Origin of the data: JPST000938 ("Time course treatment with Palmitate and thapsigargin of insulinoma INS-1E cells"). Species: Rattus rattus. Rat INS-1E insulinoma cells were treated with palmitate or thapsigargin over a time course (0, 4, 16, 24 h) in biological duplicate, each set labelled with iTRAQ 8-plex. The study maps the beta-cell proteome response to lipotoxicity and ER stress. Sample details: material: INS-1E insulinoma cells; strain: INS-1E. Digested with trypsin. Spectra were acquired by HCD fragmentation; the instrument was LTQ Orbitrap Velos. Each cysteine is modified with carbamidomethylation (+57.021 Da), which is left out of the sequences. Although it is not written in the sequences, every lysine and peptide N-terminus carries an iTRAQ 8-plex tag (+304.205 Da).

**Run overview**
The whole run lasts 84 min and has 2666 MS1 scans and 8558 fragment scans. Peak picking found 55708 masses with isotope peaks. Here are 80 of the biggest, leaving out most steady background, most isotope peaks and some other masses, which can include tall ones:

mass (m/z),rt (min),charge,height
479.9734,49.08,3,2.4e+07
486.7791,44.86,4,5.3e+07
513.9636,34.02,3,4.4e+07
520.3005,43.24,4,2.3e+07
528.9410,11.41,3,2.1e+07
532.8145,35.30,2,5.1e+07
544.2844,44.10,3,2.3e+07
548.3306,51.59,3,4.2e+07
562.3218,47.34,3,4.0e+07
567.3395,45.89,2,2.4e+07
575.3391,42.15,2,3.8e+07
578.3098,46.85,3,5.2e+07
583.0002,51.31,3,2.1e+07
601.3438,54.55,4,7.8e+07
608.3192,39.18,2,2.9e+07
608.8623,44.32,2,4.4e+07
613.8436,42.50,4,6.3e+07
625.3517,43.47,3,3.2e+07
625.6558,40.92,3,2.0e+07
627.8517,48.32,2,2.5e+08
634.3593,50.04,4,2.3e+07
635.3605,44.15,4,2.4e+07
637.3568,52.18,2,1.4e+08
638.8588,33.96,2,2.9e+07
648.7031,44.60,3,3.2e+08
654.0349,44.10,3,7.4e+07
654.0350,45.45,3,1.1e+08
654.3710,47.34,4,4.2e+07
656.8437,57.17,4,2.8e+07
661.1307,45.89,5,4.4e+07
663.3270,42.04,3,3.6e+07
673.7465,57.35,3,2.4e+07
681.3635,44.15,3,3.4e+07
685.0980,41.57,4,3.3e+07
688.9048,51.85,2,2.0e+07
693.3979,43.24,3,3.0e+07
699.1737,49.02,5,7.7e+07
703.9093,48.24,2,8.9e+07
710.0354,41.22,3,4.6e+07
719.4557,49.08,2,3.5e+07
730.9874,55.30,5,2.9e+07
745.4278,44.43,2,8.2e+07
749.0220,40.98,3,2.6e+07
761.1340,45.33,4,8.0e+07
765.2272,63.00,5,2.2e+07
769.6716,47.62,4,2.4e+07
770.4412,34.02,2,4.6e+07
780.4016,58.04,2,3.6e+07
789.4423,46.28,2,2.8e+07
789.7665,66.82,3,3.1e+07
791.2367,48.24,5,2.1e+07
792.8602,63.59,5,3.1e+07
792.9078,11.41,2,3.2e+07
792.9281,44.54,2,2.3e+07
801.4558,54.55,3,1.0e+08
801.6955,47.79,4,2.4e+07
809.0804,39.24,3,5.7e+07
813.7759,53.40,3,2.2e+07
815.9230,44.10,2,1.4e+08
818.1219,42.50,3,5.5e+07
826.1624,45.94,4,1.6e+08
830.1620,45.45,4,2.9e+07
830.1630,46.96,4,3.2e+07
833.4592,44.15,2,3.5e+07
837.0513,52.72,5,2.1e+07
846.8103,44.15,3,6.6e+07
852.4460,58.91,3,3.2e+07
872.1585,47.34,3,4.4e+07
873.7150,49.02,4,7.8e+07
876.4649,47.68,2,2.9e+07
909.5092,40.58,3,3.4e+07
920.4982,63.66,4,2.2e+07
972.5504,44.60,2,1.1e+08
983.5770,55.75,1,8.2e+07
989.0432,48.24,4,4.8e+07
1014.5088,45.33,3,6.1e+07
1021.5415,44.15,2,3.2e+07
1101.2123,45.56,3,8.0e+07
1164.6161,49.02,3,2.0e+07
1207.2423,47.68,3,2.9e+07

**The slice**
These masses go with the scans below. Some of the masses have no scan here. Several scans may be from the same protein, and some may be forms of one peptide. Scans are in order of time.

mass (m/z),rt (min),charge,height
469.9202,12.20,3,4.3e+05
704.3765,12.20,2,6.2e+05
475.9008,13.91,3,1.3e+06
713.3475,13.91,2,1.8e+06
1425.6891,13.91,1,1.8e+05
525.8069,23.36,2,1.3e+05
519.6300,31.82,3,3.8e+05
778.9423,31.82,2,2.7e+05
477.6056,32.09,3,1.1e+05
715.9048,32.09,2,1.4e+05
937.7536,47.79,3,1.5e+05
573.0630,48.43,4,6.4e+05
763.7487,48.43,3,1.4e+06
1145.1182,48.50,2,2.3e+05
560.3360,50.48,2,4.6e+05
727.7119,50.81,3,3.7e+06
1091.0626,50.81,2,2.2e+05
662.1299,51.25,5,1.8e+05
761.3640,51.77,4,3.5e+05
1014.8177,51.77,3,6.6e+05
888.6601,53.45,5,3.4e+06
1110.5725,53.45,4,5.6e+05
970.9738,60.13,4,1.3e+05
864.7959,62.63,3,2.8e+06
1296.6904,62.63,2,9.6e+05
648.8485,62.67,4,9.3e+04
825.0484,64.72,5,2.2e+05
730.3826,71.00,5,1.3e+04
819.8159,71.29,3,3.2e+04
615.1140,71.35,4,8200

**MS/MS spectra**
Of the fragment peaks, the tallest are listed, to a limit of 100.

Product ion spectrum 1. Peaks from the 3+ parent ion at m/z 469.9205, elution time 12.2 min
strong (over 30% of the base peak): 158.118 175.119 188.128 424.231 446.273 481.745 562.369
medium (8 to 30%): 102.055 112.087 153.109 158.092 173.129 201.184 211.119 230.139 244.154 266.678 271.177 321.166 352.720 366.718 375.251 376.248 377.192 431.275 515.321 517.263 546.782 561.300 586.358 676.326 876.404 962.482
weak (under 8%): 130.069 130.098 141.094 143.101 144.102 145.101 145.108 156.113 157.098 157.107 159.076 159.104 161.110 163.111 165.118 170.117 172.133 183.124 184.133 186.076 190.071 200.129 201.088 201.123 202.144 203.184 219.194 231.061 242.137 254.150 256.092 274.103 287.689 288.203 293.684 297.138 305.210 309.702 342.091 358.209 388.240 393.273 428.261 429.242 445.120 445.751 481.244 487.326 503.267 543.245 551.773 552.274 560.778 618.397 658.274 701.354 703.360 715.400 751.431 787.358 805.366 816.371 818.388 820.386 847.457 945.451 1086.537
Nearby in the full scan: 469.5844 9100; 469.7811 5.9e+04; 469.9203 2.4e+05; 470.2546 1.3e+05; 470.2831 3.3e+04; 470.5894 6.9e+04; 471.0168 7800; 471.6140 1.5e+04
Proposed sequence: ARAEDDASLR - 0.99
From: Deoxyuridine 5'-triphosphate nucleotidohydrolase (Dut, A6HPW6, Rattus norvegicus)
Peaks accounted for: 175.119: y1 +R, 288.203: y2 +L, 446.273: y4 +AS, 561.300: y5 +D, 676.326: y6 +D, 805.366: y7 +E, 876.404: y8 +A, 376.248: b1 +A, 266.678: b2^2 +R, 366.718: b4^2 +AE, 847.457: b5 +D, 424.231: b5^2, 962.482: b6 +D, 481.745: b6^2, 517.263: b7^2 +A, 560.778: b8^2 +S, 157.107: y1-H2O, 158.092: y1-NH3, 271.177: y2-NH3, 358.209: y3-NH3, 428.261: y4-H2O, 429.242: y4-NH3, 787.358: y7-H2O, 515.321: b2-NH3, 586.358: b3-NH3, 293.684: b3-NH3^2, 715.400: b4-NH3, 945.451: b6-NH3, 551.773: b8-H2O^2, 159.076: int. AS, 173.129: int. SL-CO, 201.088: int. AE, 201.123: int. SL, 231.061: int. DD, 256.092: int. DAS-H2O, 274.103: int. DAS, 102.055: imm. E, 112.087: imm. R-NH3, 305.210: intact tag, 552.274: b8-H2O^2 isotope

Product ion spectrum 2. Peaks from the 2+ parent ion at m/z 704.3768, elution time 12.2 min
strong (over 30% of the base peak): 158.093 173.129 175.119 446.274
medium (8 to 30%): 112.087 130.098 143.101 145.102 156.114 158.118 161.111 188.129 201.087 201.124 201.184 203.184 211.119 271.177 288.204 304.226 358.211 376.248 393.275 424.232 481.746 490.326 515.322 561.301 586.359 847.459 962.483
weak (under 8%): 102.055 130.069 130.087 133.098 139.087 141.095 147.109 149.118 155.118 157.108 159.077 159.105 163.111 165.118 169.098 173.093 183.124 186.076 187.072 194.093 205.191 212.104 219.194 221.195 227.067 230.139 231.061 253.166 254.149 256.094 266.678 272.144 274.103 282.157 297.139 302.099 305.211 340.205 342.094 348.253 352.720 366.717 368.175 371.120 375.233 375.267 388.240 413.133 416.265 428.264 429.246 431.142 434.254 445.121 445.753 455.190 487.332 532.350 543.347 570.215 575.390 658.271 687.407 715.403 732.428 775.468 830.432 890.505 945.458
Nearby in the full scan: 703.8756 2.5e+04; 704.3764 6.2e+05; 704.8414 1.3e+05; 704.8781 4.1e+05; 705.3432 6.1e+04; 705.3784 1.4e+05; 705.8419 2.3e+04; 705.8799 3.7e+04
Same neutral mass as scan 1, at another charge and at about the same time. Shared peaks include that scan's b5, b5^2, b6, b6^2, y1, y2, y4 and y5.
Proposed sequence: ARAEDDASLR - 0.99
From: Deoxyuridine 5'-triphosphate nucleotidohydrolase (Dut, A6HPW6, Rattus norvegicus)
Peaks accounted for: 175.119: y1 +R, 288.204: y2 +L, 375.233: y3 +S, 446.274: y4 +A, 561.301: y5 +D, 376.248: b1 +A, 532.350: b2 +R, 732.428: b4 +AE, 847.459: b5 +D, 424.232: b5^2, 962.483: b6 +D, 481.746: b6^2, 157.108: y1-H2O, 158.093: y1-NH3, 271.177: y2-NH3, 358.211: y3-NH3, 428.264: y4-H2O, 429.246: y4-NH3, 272.144: y5-H2O^2, 515.322: b2-NH3, 586.359: b3-NH3, 715.403: b4-NH3, 830.432: b5-NH3, 945.458: b6-NH3, 348.253: a1, 575.390: a3, 159.077: int. AS, 173.093: int. AE-CO, 173.129: int. SL-CO, 187.072: int. DA, 201.087: int. AE, 201.124: int. SL, 231.061: int. DD, 256.094: int. DAS-H2O, 274.103: int. DAS, 302.099: int. DDA, 431.142: int. AEDD, 102.055: imm. E, 112.087: imm. R-NH3, 305.211: intact tag

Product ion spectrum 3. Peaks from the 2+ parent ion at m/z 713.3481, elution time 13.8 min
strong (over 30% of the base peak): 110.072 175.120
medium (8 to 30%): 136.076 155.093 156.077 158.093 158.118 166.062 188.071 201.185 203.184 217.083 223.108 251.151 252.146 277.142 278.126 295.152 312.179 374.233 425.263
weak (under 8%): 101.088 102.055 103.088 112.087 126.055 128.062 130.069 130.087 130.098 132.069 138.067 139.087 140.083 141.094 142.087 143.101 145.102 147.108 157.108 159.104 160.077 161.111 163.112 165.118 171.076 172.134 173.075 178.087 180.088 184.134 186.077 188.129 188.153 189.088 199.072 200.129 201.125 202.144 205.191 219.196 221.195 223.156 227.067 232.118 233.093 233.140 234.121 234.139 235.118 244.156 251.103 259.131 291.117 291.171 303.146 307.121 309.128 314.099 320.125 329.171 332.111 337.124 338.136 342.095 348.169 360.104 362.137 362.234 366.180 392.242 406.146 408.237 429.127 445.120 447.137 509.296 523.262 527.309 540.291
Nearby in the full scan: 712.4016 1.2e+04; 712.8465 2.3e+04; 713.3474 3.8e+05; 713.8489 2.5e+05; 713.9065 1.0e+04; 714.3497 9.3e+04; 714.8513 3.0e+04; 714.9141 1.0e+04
Proposed sequence: SYSEDDIHR - 0.99
From: YTH domain-containing family protein (Ythdf2, Q1JU70, Rattus norvegicus)
Peaks accounted for: 175.120: y1 +R, 312.179: y2 +H, 425.263: y3 +I, 540.291: y4 +D, 392.242: b1 +S, 157.108: y1-H2O, 158.093: y1-NH3, 295.152: y2-NH3, 408.237: y3-NH3, 523.262: y4-NH3, 189.088: int. SE-CO, 199.072: int. SE-H2O, 217.083: int. SE, 223.108: int. YS-CO, 223.156: int. IH-CO, 233.093: int. YS-H2O, 251.103: int. YS, 251.151: int. IH, 314.099: int. SED-H2O, 332.111: int. SED, 342.095: int. EDD-H2O, 360.104: int. EDD, 366.180: int. DIH, 447.137: int. SEDD, 102.055: imm. E, 110.072: imm. H, 112.087: imm. R-NH3, 136.076: imm. Y

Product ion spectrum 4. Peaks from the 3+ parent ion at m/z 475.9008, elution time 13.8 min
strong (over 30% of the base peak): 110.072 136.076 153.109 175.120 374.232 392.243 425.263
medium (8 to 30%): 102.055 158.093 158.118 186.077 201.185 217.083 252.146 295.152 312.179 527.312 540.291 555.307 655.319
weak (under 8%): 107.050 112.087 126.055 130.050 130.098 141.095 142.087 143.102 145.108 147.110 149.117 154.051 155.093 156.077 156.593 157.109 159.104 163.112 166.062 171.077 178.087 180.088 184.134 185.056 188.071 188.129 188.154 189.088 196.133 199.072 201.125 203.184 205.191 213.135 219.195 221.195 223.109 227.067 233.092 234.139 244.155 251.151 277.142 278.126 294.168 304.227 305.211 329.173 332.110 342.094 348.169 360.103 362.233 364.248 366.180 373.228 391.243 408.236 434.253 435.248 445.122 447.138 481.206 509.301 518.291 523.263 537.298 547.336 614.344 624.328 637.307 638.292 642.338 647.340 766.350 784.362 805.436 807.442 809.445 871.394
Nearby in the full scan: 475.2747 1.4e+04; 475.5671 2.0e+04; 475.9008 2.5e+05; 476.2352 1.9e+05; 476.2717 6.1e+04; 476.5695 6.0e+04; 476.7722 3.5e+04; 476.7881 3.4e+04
The same neutral mass as scan 3, in a different charge state and at about the same time. Shared peaks include that scan's b1, y1, y2, y3 and y4.
Proposed sequence: SYSEDDIHR - 0.99
From: YTH domain-containing family protein (Ythdf2, Q1JU70, Rattus norvegicus)
Peaks accounted for: 175.120: y1 +R, 312.179: y2 +H, 156.593: y2^2, 425.263: y3 +I, 213.135: y3^2, 540.291: y4 +D, 655.319: y5 +D, 784.362: y6 +E, 871.394: y7 +S, 392.243: b1 +S, 555.307: b2 +Y, 642.338: b3 +S, 157.109: y1-H2O, 158.093: y1-NH3, 294.168: y2-H2O, 295.152: y2-NH3, 408.236: y3-NH3, 523.263: y4-NH3, 637.307: y5-H2O, 638.292: y5-NH3, 766.350: y6-H2O, 537.298: b2-H2O, 624.328: b3-H2O, 364.248: a1, 527.312: a2, 614.344: a3, 189.088: int. SE-CO, 199.072: int. SE-H2O, 217.083: int. SE, 251.151: int. IH, 332.110: int. SED, 342.094: int. EDD-H2O, 360.103: int. EDD, 366.180: int. DIH, 447.138: int. SEDD, 481.206: int. DDIH, 102.055: imm. E, 110.072: imm. H, 112.087: imm. R-NH3, 136.076: imm. Y, 305.211: intact tag

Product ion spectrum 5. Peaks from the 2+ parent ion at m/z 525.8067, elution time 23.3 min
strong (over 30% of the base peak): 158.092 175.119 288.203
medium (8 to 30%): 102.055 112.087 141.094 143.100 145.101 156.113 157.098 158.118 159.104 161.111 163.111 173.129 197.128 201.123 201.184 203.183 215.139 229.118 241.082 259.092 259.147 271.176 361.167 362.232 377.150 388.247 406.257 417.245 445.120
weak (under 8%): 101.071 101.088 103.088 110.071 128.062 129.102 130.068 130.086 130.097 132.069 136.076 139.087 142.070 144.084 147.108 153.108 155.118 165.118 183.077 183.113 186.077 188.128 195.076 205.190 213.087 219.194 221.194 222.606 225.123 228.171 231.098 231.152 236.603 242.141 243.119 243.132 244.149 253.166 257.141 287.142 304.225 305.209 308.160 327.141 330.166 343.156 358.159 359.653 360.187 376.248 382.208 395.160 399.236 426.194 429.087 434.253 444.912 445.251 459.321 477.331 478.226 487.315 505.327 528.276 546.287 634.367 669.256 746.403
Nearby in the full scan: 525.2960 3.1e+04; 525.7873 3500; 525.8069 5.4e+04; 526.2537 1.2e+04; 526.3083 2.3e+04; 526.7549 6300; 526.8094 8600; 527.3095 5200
Proposed sequence: no reliable match

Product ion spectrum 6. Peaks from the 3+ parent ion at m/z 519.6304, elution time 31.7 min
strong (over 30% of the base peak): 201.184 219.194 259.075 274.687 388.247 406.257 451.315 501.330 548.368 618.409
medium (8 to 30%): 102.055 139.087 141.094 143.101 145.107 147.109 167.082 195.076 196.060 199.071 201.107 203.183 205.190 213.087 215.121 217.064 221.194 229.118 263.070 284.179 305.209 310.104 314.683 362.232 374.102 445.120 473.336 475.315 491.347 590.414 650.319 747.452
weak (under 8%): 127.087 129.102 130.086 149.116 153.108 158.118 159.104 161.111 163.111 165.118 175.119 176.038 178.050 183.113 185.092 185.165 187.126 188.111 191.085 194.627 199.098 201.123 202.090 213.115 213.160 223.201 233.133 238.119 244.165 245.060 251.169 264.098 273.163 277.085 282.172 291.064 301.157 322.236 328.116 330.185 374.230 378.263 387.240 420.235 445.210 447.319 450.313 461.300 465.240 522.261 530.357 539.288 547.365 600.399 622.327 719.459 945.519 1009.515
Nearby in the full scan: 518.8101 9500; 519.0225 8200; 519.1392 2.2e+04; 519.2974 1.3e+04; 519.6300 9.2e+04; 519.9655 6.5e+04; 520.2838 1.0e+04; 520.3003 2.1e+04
Proposed sequence: TLVEM[Oxidation]DPK - 0.99
From: Kelch domain containing 4 (Klhdc4, D3ZU48, Rattus norvegicus)
Peaks accounted for: 451.315: y1 +K, 548.368: y2 +P, 274.687: y2^2, 406.257: b1 +T, 618.409: b3 +LV, 747.452: b4 +E, 1009.515: b6 +M[Oxidation]D, 530.357: y2-H2O, 501.330: b2-H2O, 600.399: b3-H2O, 945.519: b6-CH4SO, 378.263: a1, 491.347: a2, 590.414: a3, 719.459: a4, 102.055: imm. E, 305.209: intact tag

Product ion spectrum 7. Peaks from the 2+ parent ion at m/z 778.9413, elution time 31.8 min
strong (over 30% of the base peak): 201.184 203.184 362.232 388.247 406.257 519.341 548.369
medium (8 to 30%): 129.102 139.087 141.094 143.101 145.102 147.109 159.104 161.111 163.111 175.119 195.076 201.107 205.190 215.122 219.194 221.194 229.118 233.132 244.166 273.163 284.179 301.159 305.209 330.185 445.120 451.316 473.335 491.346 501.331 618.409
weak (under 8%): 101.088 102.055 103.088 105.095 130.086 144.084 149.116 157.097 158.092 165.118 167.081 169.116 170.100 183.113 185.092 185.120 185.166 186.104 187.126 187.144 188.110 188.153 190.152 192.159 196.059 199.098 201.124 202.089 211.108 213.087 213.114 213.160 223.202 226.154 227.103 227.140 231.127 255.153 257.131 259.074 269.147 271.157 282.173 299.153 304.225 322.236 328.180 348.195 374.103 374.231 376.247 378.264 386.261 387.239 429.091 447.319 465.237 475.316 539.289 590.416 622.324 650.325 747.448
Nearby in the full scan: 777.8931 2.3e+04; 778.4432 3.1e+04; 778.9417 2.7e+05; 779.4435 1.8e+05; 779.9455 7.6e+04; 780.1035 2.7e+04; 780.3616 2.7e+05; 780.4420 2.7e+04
The same neutral mass as scan 6, in a different charge state and at about the same time. Recurring here: that scan's b1, b3, b4, y1 and y2.
Proposed sequence: TLVEM[Oxidation]DPK - 0.99
From: Kelch domain containing 4 (Klhdc4, D3ZU48, Rattus norvegicus)
Peaks accounted for: 451.316: y1 +K, 548.369: y2 +P, 406.257: b1 +T, 519.341: b2 +L, 618.409: b3 +V, 747.448: b4 +E, 501.331: b2-H2O, 378.264: a1, 491.346: a2, 590.416: a3, 102.055: imm. E, 305.209: intact tag

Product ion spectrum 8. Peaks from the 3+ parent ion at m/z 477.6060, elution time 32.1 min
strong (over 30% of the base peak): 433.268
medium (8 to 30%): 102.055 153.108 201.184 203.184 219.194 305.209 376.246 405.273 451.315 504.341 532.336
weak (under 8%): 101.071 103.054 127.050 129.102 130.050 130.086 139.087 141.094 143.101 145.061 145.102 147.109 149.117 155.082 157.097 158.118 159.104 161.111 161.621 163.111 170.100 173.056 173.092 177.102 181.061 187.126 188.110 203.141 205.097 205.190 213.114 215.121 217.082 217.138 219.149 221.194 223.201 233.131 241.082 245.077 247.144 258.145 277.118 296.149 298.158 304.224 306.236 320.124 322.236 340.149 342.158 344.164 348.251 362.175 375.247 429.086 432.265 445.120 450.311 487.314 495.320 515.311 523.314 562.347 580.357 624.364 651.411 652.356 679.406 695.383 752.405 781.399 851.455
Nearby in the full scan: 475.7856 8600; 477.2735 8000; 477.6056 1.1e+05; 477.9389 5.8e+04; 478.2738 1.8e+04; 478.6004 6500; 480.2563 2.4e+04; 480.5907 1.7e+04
Proposed sequence: QVFGDEK - 0.99
From: Palmitoyltransferase (Zdhhc20, E9PT74, Rattus norvegicus)
Peaks accounted for: 451.315: y1 +K, 580.357: y2 +E, 695.383: y3 +D, 752.405: y4 +G, 433.268: b1 +Q, 532.336: b2 +V, 679.406: b3 +F, 851.455: b5 +GD, 562.347: y2-H2O, 515.311: b2-NH3, 405.273: a1, 504.341: a2, 651.411: a3, 320.124: int. FGD, 101.071: imm. Q, 102.055: imm. E, 305.209: intact tag

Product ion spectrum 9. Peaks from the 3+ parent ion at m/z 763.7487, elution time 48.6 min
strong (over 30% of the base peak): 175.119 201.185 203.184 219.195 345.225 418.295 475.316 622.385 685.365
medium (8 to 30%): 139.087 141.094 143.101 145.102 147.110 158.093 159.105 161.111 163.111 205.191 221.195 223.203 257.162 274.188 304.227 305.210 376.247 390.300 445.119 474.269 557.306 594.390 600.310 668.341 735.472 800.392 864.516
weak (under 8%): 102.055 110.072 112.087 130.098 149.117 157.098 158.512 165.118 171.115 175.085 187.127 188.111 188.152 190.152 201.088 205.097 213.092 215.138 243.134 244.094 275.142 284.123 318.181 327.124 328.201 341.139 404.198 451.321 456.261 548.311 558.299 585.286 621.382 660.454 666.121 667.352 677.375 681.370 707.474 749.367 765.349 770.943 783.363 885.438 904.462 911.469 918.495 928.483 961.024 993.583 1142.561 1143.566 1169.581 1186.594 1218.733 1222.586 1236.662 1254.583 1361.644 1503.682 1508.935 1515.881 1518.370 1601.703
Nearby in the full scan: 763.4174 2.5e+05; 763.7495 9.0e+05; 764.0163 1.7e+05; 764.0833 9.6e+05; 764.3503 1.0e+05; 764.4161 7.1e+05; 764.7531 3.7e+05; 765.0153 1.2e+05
Proposed sequence: LGFLEEKDQM[Oxidation]EAVR - 0.99
From: A-type potassium channel modulatory protein DPP6 (Dpp6, P46101, Rattus norvegicus)
Peaks accounted for: 175.119: y1 +R, 274.188: y2 +V, 345.225: y3 +A, 474.269: y4 +E, 749.367: y6 +QM[Oxidation], 418.295: b1 +L, 475.316: b2 +G, 622.385: b3 +F, 735.472: b4 +L, 864.516: b5 +E, 770.943: b8^2 +EKD, 158.093: y1-NH3, 257.162: y2-NH3, 328.201: y3-NH3, 456.261: y4-H2O, 557.306: y5-CH4SO, 685.365: y6-CH4SO, 800.392: y7-CH4SO, 390.300: a1, 594.390: a3, 707.474: a4, 318.181: int. GFL, 677.375: int. EKD, 102.055: imm. E, 112.087: imm. R-NH3, 305.210: intact tag

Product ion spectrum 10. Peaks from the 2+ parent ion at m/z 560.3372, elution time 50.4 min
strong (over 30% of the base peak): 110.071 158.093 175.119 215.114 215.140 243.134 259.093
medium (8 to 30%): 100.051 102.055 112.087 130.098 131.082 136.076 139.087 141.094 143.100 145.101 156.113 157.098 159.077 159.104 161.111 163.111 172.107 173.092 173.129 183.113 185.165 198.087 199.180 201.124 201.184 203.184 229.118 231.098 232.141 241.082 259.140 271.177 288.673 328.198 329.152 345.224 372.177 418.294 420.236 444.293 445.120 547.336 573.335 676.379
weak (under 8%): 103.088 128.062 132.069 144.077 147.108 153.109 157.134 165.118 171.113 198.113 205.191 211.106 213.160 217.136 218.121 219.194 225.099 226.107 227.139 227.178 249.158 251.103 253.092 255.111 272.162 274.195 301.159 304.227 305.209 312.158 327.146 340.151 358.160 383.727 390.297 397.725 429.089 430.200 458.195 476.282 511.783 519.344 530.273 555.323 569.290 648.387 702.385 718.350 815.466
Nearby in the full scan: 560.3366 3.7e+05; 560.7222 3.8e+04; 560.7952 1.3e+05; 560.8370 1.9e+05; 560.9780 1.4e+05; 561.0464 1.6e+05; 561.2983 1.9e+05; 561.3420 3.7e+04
Proposed sequence: LEEVLGR - 0.99
From: Myomegalin (Pde4dip, Q9WUJ3, Rattus norvegicus)
Peaks accounted for: 175.119: y1 +R, 232.141: y2 +G, 345.224: y3 +L, 444.293: y4 +V, 573.335: y5 +E, 702.385: y6 +E, 418.294: b1 +L, 547.336: b2 +E, 676.379: b3 +E, 158.093: y1-NH3, 215.114: y2-NH3, 328.198: y3-NH3, 555.323: y5-H2O, 390.297: a1, 519.344: a2, 648.387: a3, 340.151: int. EEV-H2O, 358.160: int. EEV, 102.055: imm. E, 112.087: imm. R-NH3, 305.209: intact tag

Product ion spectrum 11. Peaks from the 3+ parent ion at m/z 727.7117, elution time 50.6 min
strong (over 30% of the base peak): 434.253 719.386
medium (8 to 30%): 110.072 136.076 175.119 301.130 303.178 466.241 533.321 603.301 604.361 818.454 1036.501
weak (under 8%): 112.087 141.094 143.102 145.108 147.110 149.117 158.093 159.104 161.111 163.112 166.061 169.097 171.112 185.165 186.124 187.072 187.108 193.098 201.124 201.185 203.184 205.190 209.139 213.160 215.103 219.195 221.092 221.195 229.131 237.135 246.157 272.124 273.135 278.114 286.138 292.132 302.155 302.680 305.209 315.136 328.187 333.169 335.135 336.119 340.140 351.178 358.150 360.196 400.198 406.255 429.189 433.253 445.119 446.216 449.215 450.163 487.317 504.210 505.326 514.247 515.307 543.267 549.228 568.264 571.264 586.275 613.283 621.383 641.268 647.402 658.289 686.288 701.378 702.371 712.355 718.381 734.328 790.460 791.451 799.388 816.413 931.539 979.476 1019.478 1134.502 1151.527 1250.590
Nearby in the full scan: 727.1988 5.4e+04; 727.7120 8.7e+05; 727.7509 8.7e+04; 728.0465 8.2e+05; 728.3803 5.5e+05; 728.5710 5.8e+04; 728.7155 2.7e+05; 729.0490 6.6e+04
Proposed sequence: EVADVLVDGYNVHYGAR - 0.99
From: a variant or close relative of Mitochondrial disaggregase (Clpb, Q9WTT2, Rattus norvegicus)
Peaks accounted for: 175.119: y1 +R, 246.157: y2 +A, 303.178: y3 +G, 466.241: y4 +Y, 603.301: y5 +H, 302.155: y5^2, 702.371: y6 +V, 816.413: y7 +N, 979.476: y8 +Y, 1036.501: y9 +G, 1151.527: y10 +D, 1250.590: y11 +V, 434.253: b1 +E, 533.321: b2 +V, 604.361: b3 +A, 719.386: b4 +D, 818.454: b5 +V, 931.539: b6 +L, 158.093: y1-NH3, 229.131: y2-NH3, 449.215: y4-NH3, 586.275: y5-NH3, 799.388: y7-NH3, 400.198: y7-NH3^2, 1019.478: y9-NH3, 1134.502: y10-NH3, 515.307: b2-H2O, 701.378: b4-H2O, 406.255: a1, 505.326: a2, 790.460: a5, 171.112: int. VA, 185.165: int. VL-CO, 187.072: int. AD, 187.108: int. DV-CO, 193.098: int. GY-CO, 209.139: int. VH-CO, 213.160: int. VL, 215.103: int. DV, 221.092: int. GY, 237.135: int. VH, 272.124: int. VDG, 273.135: int. HY-CO, 278.114: int. YN, 286.138: int. VAD, 292.132: int. YGA, 301.130: int. HY, 328.187: int. DVL, 335.135: int. GYN, 336.119: int. DGY, 351.178: int. NVH, 358.150: int. HYG, 429.189: int. HYGA, 450.163: int. DGYN, 514.247: int. YNVH, 110.072: imm. H, 112.087: imm. R-NH3, 136.076: imm. Y, 305.209: intact tag, 791.451: a5 isotope

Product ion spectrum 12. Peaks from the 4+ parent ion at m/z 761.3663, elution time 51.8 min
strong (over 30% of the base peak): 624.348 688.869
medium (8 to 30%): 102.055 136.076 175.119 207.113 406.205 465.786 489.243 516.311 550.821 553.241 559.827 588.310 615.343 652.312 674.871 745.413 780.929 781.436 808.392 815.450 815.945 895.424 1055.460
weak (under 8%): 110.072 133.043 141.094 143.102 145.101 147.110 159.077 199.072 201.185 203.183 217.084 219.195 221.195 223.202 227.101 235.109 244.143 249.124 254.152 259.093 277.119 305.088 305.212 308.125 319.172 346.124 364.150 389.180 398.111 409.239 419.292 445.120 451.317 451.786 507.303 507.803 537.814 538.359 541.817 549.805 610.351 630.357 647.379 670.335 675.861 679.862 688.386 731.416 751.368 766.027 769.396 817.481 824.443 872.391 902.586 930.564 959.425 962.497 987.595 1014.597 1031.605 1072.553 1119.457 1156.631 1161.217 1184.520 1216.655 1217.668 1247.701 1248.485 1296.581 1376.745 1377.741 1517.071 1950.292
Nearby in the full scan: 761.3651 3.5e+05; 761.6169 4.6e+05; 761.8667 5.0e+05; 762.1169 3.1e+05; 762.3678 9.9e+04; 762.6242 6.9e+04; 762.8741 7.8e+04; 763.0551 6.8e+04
Proposed sequence: RGEIGLTSEEIASFECSGYVM[Oxidation]SGSR - 0.99
From: NF-kappa-B-activating protein (Nkap, Q4V7C9, Rattus norvegicus)
Peaks accounted for: 175.119: y1 +R, 319.172: y3 +GS, 406.205: y4 +S, 553.241: y5 +M[Oxidation], 277.119: y5^2, 652.312: y6 +V, 872.391: y8 +GY, 959.425: y9 +S, 1119.457: y10 +C, 1248.485: y11 +E, 647.379: b3 +RGE, 817.481: b5 +IG, 409.239: b5^2, 930.564: b6 +L, 465.786: b6^2, 1031.605: b7 +T, 516.311: b7^2, 559.827: b8^2 +S, 1247.701: b9 +E, 624.348: b9^2, 1376.745: b10 +E, 688.869: b10^2, 745.413: b11^2 +I, 780.929: b12^2 +A, 824.443: b13^2 +S, 962.497: b15^2 +FE, 244.143: y2-H2O, 389.180: y4-NH3, 489.243: y5-CH4SO, 588.310: y6-CH4SO, 751.368: y7-CH4SO, 808.392: y8-CH4SO, 895.424: y9-CH4SO, 1055.460: y10-CH4SO, 630.357: b3-NH3, 1014.597: b7-NH3, 507.303: b7-H2O^2, 507.803: b7-NH3^2, 550.821: b8-H2O^2, 615.343: b9-H2O^2, 679.862: b10-H2O^2, 815.450: b13-H2O^2, 815.945: b13-NH3^2, 159.077: int. AS, 199.072: int. SE-H2O, 207.113: int. SF-CO, 217.084: int. SE, 235.109: int. SF, 259.093: int. EE, 305.088: int. CSG, 308.125: int. SGY, 346.124: int. SEE, 364.150: int. SFE, 102.055: imm. E, 133.043: imm. C(cam), 136.076: imm. Y, 305.212: intact tag, 781.436: b12^2 isotope, 1377.741: b10 isotope

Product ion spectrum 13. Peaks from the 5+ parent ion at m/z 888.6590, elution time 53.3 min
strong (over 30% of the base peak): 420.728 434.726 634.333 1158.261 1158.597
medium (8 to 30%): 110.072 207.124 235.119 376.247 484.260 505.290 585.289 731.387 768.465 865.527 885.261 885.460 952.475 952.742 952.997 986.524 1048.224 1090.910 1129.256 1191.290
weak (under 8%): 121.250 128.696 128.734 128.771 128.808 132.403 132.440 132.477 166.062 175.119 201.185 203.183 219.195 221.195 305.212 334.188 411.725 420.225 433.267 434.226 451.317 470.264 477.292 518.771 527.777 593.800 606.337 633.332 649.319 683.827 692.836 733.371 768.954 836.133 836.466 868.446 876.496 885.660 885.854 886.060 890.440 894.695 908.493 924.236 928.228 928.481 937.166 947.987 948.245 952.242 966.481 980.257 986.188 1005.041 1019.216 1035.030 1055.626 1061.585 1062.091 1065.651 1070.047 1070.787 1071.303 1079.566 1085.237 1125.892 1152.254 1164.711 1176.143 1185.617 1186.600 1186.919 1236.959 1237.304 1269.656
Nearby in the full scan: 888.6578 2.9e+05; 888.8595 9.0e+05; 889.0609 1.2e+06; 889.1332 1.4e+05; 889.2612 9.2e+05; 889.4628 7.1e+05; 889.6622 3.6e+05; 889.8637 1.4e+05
Proposed sequence: AEEPHVSDQSVFSSEREVLQESERSQVISPPLAQAIR - 0.99
From: Solute carrier family 25 member 3 (Tmpo, A0A8I6AFR4, Rattus norvegicus)
Peaks accounted for: 175.119: y1 +R, 768.465: y7, 865.527: y8 +P, 433.267: y8^2, 1065.651: y10 +IS, 1164.711: y11 +V, 876.496: y16^2, 1005.041: y18^2 +QE, 1061.585: y19^2 +L, 836.133: y22^3 +REV, 937.166: y25^3 +SSE, 986.188: y26^3 +F, 1019.216: y27^3 +V, 1048.224: y28^3 +S, 1090.910: y29^3 +Q, 1129.256: y30^3 +D, 1158.261: y31^3 +S, 1191.290: y32^3 +V, 1236.959: y33^3 +H, 376.247: b1 +A, 505.290: b2 +E, 634.333: b3 +E, 731.387: b4 +P, 868.446: b5 +H, 434.726: b5^2, 484.260: b6^2 +V, 527.777: b7^2 +S, 585.289: b8^2 +D, 649.319: b9^2 +Q, 692.836: b10^2 +S, 518.771: b7-H2O^2, 683.827: b10-H2O^2, 733.371: b11-H2O^2, 477.292: a2, 606.337: a3, 885.261: prec-NH3^5, 207.124: int. PH-CO, 235.119: int. PH, 334.188: int. PHV, 470.264: int. EVLQ, 110.072: imm. H, 305.212: intact tag, 836.466: y22^3 isotope, 885.460: prec-NH3^5 isotope, 885.660: prec-NH3^5 2nd isotope, 885.854: prec-NH3^5 3rd isotope, 986.524: y26^3 isotope, 1062.091: y19^2 isotope, 1158.597: y31^3 isotope, 1237.304: y33^3 isotope

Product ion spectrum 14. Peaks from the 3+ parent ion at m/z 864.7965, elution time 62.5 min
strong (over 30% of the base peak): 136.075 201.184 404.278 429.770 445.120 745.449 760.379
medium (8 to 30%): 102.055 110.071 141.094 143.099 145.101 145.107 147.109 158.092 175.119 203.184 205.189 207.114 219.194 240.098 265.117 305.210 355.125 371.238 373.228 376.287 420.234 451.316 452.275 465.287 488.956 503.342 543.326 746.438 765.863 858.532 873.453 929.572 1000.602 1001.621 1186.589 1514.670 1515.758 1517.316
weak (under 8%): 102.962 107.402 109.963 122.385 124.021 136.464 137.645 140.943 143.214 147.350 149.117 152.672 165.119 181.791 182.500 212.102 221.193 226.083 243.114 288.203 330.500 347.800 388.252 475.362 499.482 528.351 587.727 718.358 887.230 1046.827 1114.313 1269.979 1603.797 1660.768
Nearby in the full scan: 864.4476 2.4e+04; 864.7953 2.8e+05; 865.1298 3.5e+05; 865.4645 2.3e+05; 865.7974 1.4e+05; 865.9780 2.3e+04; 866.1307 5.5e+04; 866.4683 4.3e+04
Proposed sequence: VVNQLAAAYEQDLLPGGCTLR - 0.99
From: Mitochondrial disaggregase (Clpb, Q9WTT2, Rattus norvegicus)
Peaks accounted for: 175.119: y1 +R, 288.203: y2 +L, 760.379: y7, 873.453: y8 +L, 404.278: b1 +V, 503.342: b2 +V, 745.449: b4 +NQ, 858.532: b5 +L, 929.572: b6 +A, 1000.602: b7 +A, 158.092: y1-NH3, 371.238: y3-H2O, 376.287: a1, 475.362: a2, 212.102: int. PGG, 102.055: imm. E, 136.075: imm. Y, 305.210: intact tag, 1001.621: b7 isotope

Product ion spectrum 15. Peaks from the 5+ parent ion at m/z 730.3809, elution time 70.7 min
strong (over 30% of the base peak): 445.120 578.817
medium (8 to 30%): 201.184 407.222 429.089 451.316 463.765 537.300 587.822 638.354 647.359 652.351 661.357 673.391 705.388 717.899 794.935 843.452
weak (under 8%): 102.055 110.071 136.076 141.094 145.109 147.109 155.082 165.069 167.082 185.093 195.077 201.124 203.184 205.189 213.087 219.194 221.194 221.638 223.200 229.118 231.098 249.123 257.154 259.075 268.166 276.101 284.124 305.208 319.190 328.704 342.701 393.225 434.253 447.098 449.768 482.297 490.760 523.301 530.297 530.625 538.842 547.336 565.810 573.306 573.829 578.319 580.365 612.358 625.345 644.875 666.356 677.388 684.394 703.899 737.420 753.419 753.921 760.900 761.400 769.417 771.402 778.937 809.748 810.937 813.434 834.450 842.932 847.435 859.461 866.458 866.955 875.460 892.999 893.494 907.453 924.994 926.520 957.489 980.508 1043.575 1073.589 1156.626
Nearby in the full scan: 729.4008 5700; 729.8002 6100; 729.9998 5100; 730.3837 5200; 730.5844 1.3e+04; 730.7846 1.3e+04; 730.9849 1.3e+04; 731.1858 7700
Proposed sequence: ELHEIFTFLATEVEM[Oxidation]QGEM[Oxidation]INRIEK - 0.99
From: Syntaxin-4 (Stx4, Q08850, Rattus norvegicus)
Peaks accounted for: 451.316: y1 +K, 580.365: y2 +E, 482.297: y5^2 +NRI, 538.842: y6^2 +I, 612.358: y7^2 +M[Oxidation], 705.388: y9^2 +GE, 769.417: y10^2 +Q, 842.932: y11^2 +M[Oxidation], 907.453: y12^2 +E, 434.253: b1 +E, 547.336: b2 +L, 684.394: b3 +H, 342.701: b3^2, 813.434: b4 +E, 407.222: b4^2, 926.520: b5 +I, 463.765: b5^2, 1073.589: b6 +F, 537.300: b6^2, 587.822: b7^2 +T, 661.357: b8^2 +F, 717.899: b9^2 +L, 753.419: b10^2 +A, 673.391: y9-CH4SO^2, 737.420: y10-CH4SO^2, 760.900: y10-NH3^2, 810.937: y11-CH4SO^2, 875.460: y12-CH4SO^2, 1156.626: b7-H2O, 578.817: b7-H2O^2, 652.351: b8-H2O^2, 794.935: b11-H2O^2, 859.461: b12-H2O^2, 201.124: int. EV-CO, 213.087: int. TE-H2O, 229.118: int. EV, 231.098: int. TE, 249.123: int. FT, 276.101: int. M[Oxidation]Q, 102.055: imm. E, 110.071: imm. H, 305.208: intact tag, 753.921: b10^2 isotope, 761.400: y10-NH3^2 isotope

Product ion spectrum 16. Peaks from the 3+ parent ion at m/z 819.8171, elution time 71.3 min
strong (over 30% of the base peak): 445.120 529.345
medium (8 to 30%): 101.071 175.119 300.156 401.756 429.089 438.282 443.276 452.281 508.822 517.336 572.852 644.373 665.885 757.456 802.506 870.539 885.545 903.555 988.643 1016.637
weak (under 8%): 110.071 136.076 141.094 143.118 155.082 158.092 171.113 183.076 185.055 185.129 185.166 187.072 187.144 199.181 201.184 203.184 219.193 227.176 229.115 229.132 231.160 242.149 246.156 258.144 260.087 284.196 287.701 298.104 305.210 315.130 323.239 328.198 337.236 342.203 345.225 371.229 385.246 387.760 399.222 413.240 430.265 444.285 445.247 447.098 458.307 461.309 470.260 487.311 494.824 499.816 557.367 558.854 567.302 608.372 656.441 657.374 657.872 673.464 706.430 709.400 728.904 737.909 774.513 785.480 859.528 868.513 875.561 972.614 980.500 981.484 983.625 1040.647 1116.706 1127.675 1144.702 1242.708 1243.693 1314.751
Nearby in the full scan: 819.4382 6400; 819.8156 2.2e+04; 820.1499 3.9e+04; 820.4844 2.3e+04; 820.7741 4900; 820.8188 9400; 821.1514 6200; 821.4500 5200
Proposed sequence: RLVETLQADSGLLLDALVAR - 0.99
From: Nucleolar protein 3 (Nol3, Q62881, Rattus norvegicus)
Peaks accounted for: 175.119: y1 +R, 246.156: y2 +A, 345.225: y3 +V, 458.307: y4 +L, 529.345: y5 +A, 644.373: y6 +D, 757.456: y7 +L, 870.539: y8 +L, 983.625: y9 +L, 1040.647: y10 +G, 1127.675: y11 +S, 1242.708: y12 +D, 657.374: y13^2 +A, 461.309: b1 +R, 231.160: b1^2, 287.701: b2^2 +L, 673.464: b3 +V, 337.236: b3^2, 802.506: b4 +E, 401.756: b4^2, 903.555: b5 +T, 452.281: b5^2, 1016.637: b6 +L, 508.822: b6^2, 1144.702: b7 +Q, 572.852: b7^2, 608.372: b8^2 +A, 665.885: b9^2 +D, 709.400: b10^2 +S, 737.909: b11^2 +G, 158.092: y1-NH3, 229.132: y2-NH3, 328.198: y3-NH3, 557.367: b2-NH3, 656.441: b3-NH3, 785.480: b4-NH3, 885.545: b5-H2O, 443.276: b5-H2O^2, 499.816: b6-H2O^2, 728.904: b11-H2O^2, 774.513: a4, 875.561: a5, 988.643: a6, 1116.706: a7, 143.118: int. GL-CO, 171.113: int. GL, 185.129: int. AL, 187.072: int. AD, 199.181: int. LL-CO, 227.176: int. LL, 229.115: int. VE, 242.149: int. LQ, 258.144: int. SGL, 260.087: int. DSG, 284.196: int. GLL, 300.156: int. LDA, 315.130: int. QAD, 342.203: int. LVE, 371.229: int. SGLL, 399.222: int. DALV, 413.240: int. LLDA, 101.071: imm. Q, 305.210: intact tag, 657.872: y13^2 isotope, 1243.693: y12 isotope

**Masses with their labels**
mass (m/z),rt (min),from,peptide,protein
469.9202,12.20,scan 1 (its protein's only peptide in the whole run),ARAEDDASLR,Dut (rests on one peptide)
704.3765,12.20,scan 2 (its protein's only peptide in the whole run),ARAEDDASLR,Dut (rests on one peptide)
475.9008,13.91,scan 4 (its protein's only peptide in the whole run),SYSEDDIHR,Ythdf2 (rests on one peptide)
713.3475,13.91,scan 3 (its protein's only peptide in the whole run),SYSEDDIHR,Ythdf2 (rests on one peptide)
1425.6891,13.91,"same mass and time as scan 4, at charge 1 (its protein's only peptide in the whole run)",SYSEDDIHR,Ythdf2 (rests on one peptide)
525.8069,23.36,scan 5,no label,-
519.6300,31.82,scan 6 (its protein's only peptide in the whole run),TLVEM[Oxidation]DPK,Klhdc4 (rests on one peptide)
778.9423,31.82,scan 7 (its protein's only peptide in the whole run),TLVEM[Oxidation]DPK,Klhdc4 (rests on one peptide)
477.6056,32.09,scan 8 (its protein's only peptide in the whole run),QVFGDEK,Zdhhc20 (rests on one peptide)
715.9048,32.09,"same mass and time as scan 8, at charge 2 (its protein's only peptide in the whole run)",QVFGDEK,Zdhhc20 (rests on one peptide)
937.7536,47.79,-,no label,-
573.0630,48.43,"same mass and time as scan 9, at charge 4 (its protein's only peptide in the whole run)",LGFLEEKDQM[Oxidation]EAVR,Dpp6 (rests on one peptide)
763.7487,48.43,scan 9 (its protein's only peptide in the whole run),LGFLEEKDQM[Oxidation]EAVR,Dpp6 (rests on one peptide)
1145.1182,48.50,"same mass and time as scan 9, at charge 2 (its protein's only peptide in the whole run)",LGFLEEKDQM[Oxidation]EAVR,Dpp6 (rests on one peptide)
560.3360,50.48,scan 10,LEEVLGR,Pde4dip
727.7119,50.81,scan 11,EVADVLVDGYNVHYGAR,a variant or close relative of Clpb
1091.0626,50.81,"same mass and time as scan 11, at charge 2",EVADVLVDGYNVHYGAR,a variant or close relative of Clpb
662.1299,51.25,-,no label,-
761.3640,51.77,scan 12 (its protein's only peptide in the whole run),RGEIGLTSEEIASFECSGYVM[Oxidation]SGSR,Nkap (rests on one peptide)
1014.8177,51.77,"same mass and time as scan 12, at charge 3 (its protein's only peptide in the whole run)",RGEIGLTSEEIASFECSGYVM[Oxidation]SGSR,Nkap (rests on one peptide)
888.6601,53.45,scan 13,AEEPHVSDQSVFSSEREVLQESERSQVISPPLAQAIR,Tmpo
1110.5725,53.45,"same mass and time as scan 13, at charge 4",AEEPHVSDQSVFSSEREVLQESERSQVISPPLAQAIR,Tmpo
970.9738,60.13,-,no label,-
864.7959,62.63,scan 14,VVNQLAAAYEQDLLPGGCTLR,Clpb
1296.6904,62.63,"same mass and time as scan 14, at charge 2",VVNQLAAAYEQDLLPGGCTLR,Clpb
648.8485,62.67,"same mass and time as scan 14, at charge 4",VVNQLAAAYEQDLLPGGCTLR,Clpb
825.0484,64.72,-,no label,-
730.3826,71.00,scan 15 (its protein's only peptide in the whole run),ELHEIFTFLATEVEM[Oxidation]QGEM[Oxidation]INRIEK,Stx4 (rests on one peptide)
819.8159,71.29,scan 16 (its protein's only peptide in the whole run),RLVETLQADSGLLLDALVAR,Nol3 (rests on one peptide)
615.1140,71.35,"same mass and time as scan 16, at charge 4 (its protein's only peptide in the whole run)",RLVETLQADSGLLLDALVAR,Nol3 (rests on one peptide)

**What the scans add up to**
- Scans 11 and 14: 2 peptides of Mitochondrial disaggregase (Clpb, Q9WTT2, Rattus norvegicus) or of its close relatives.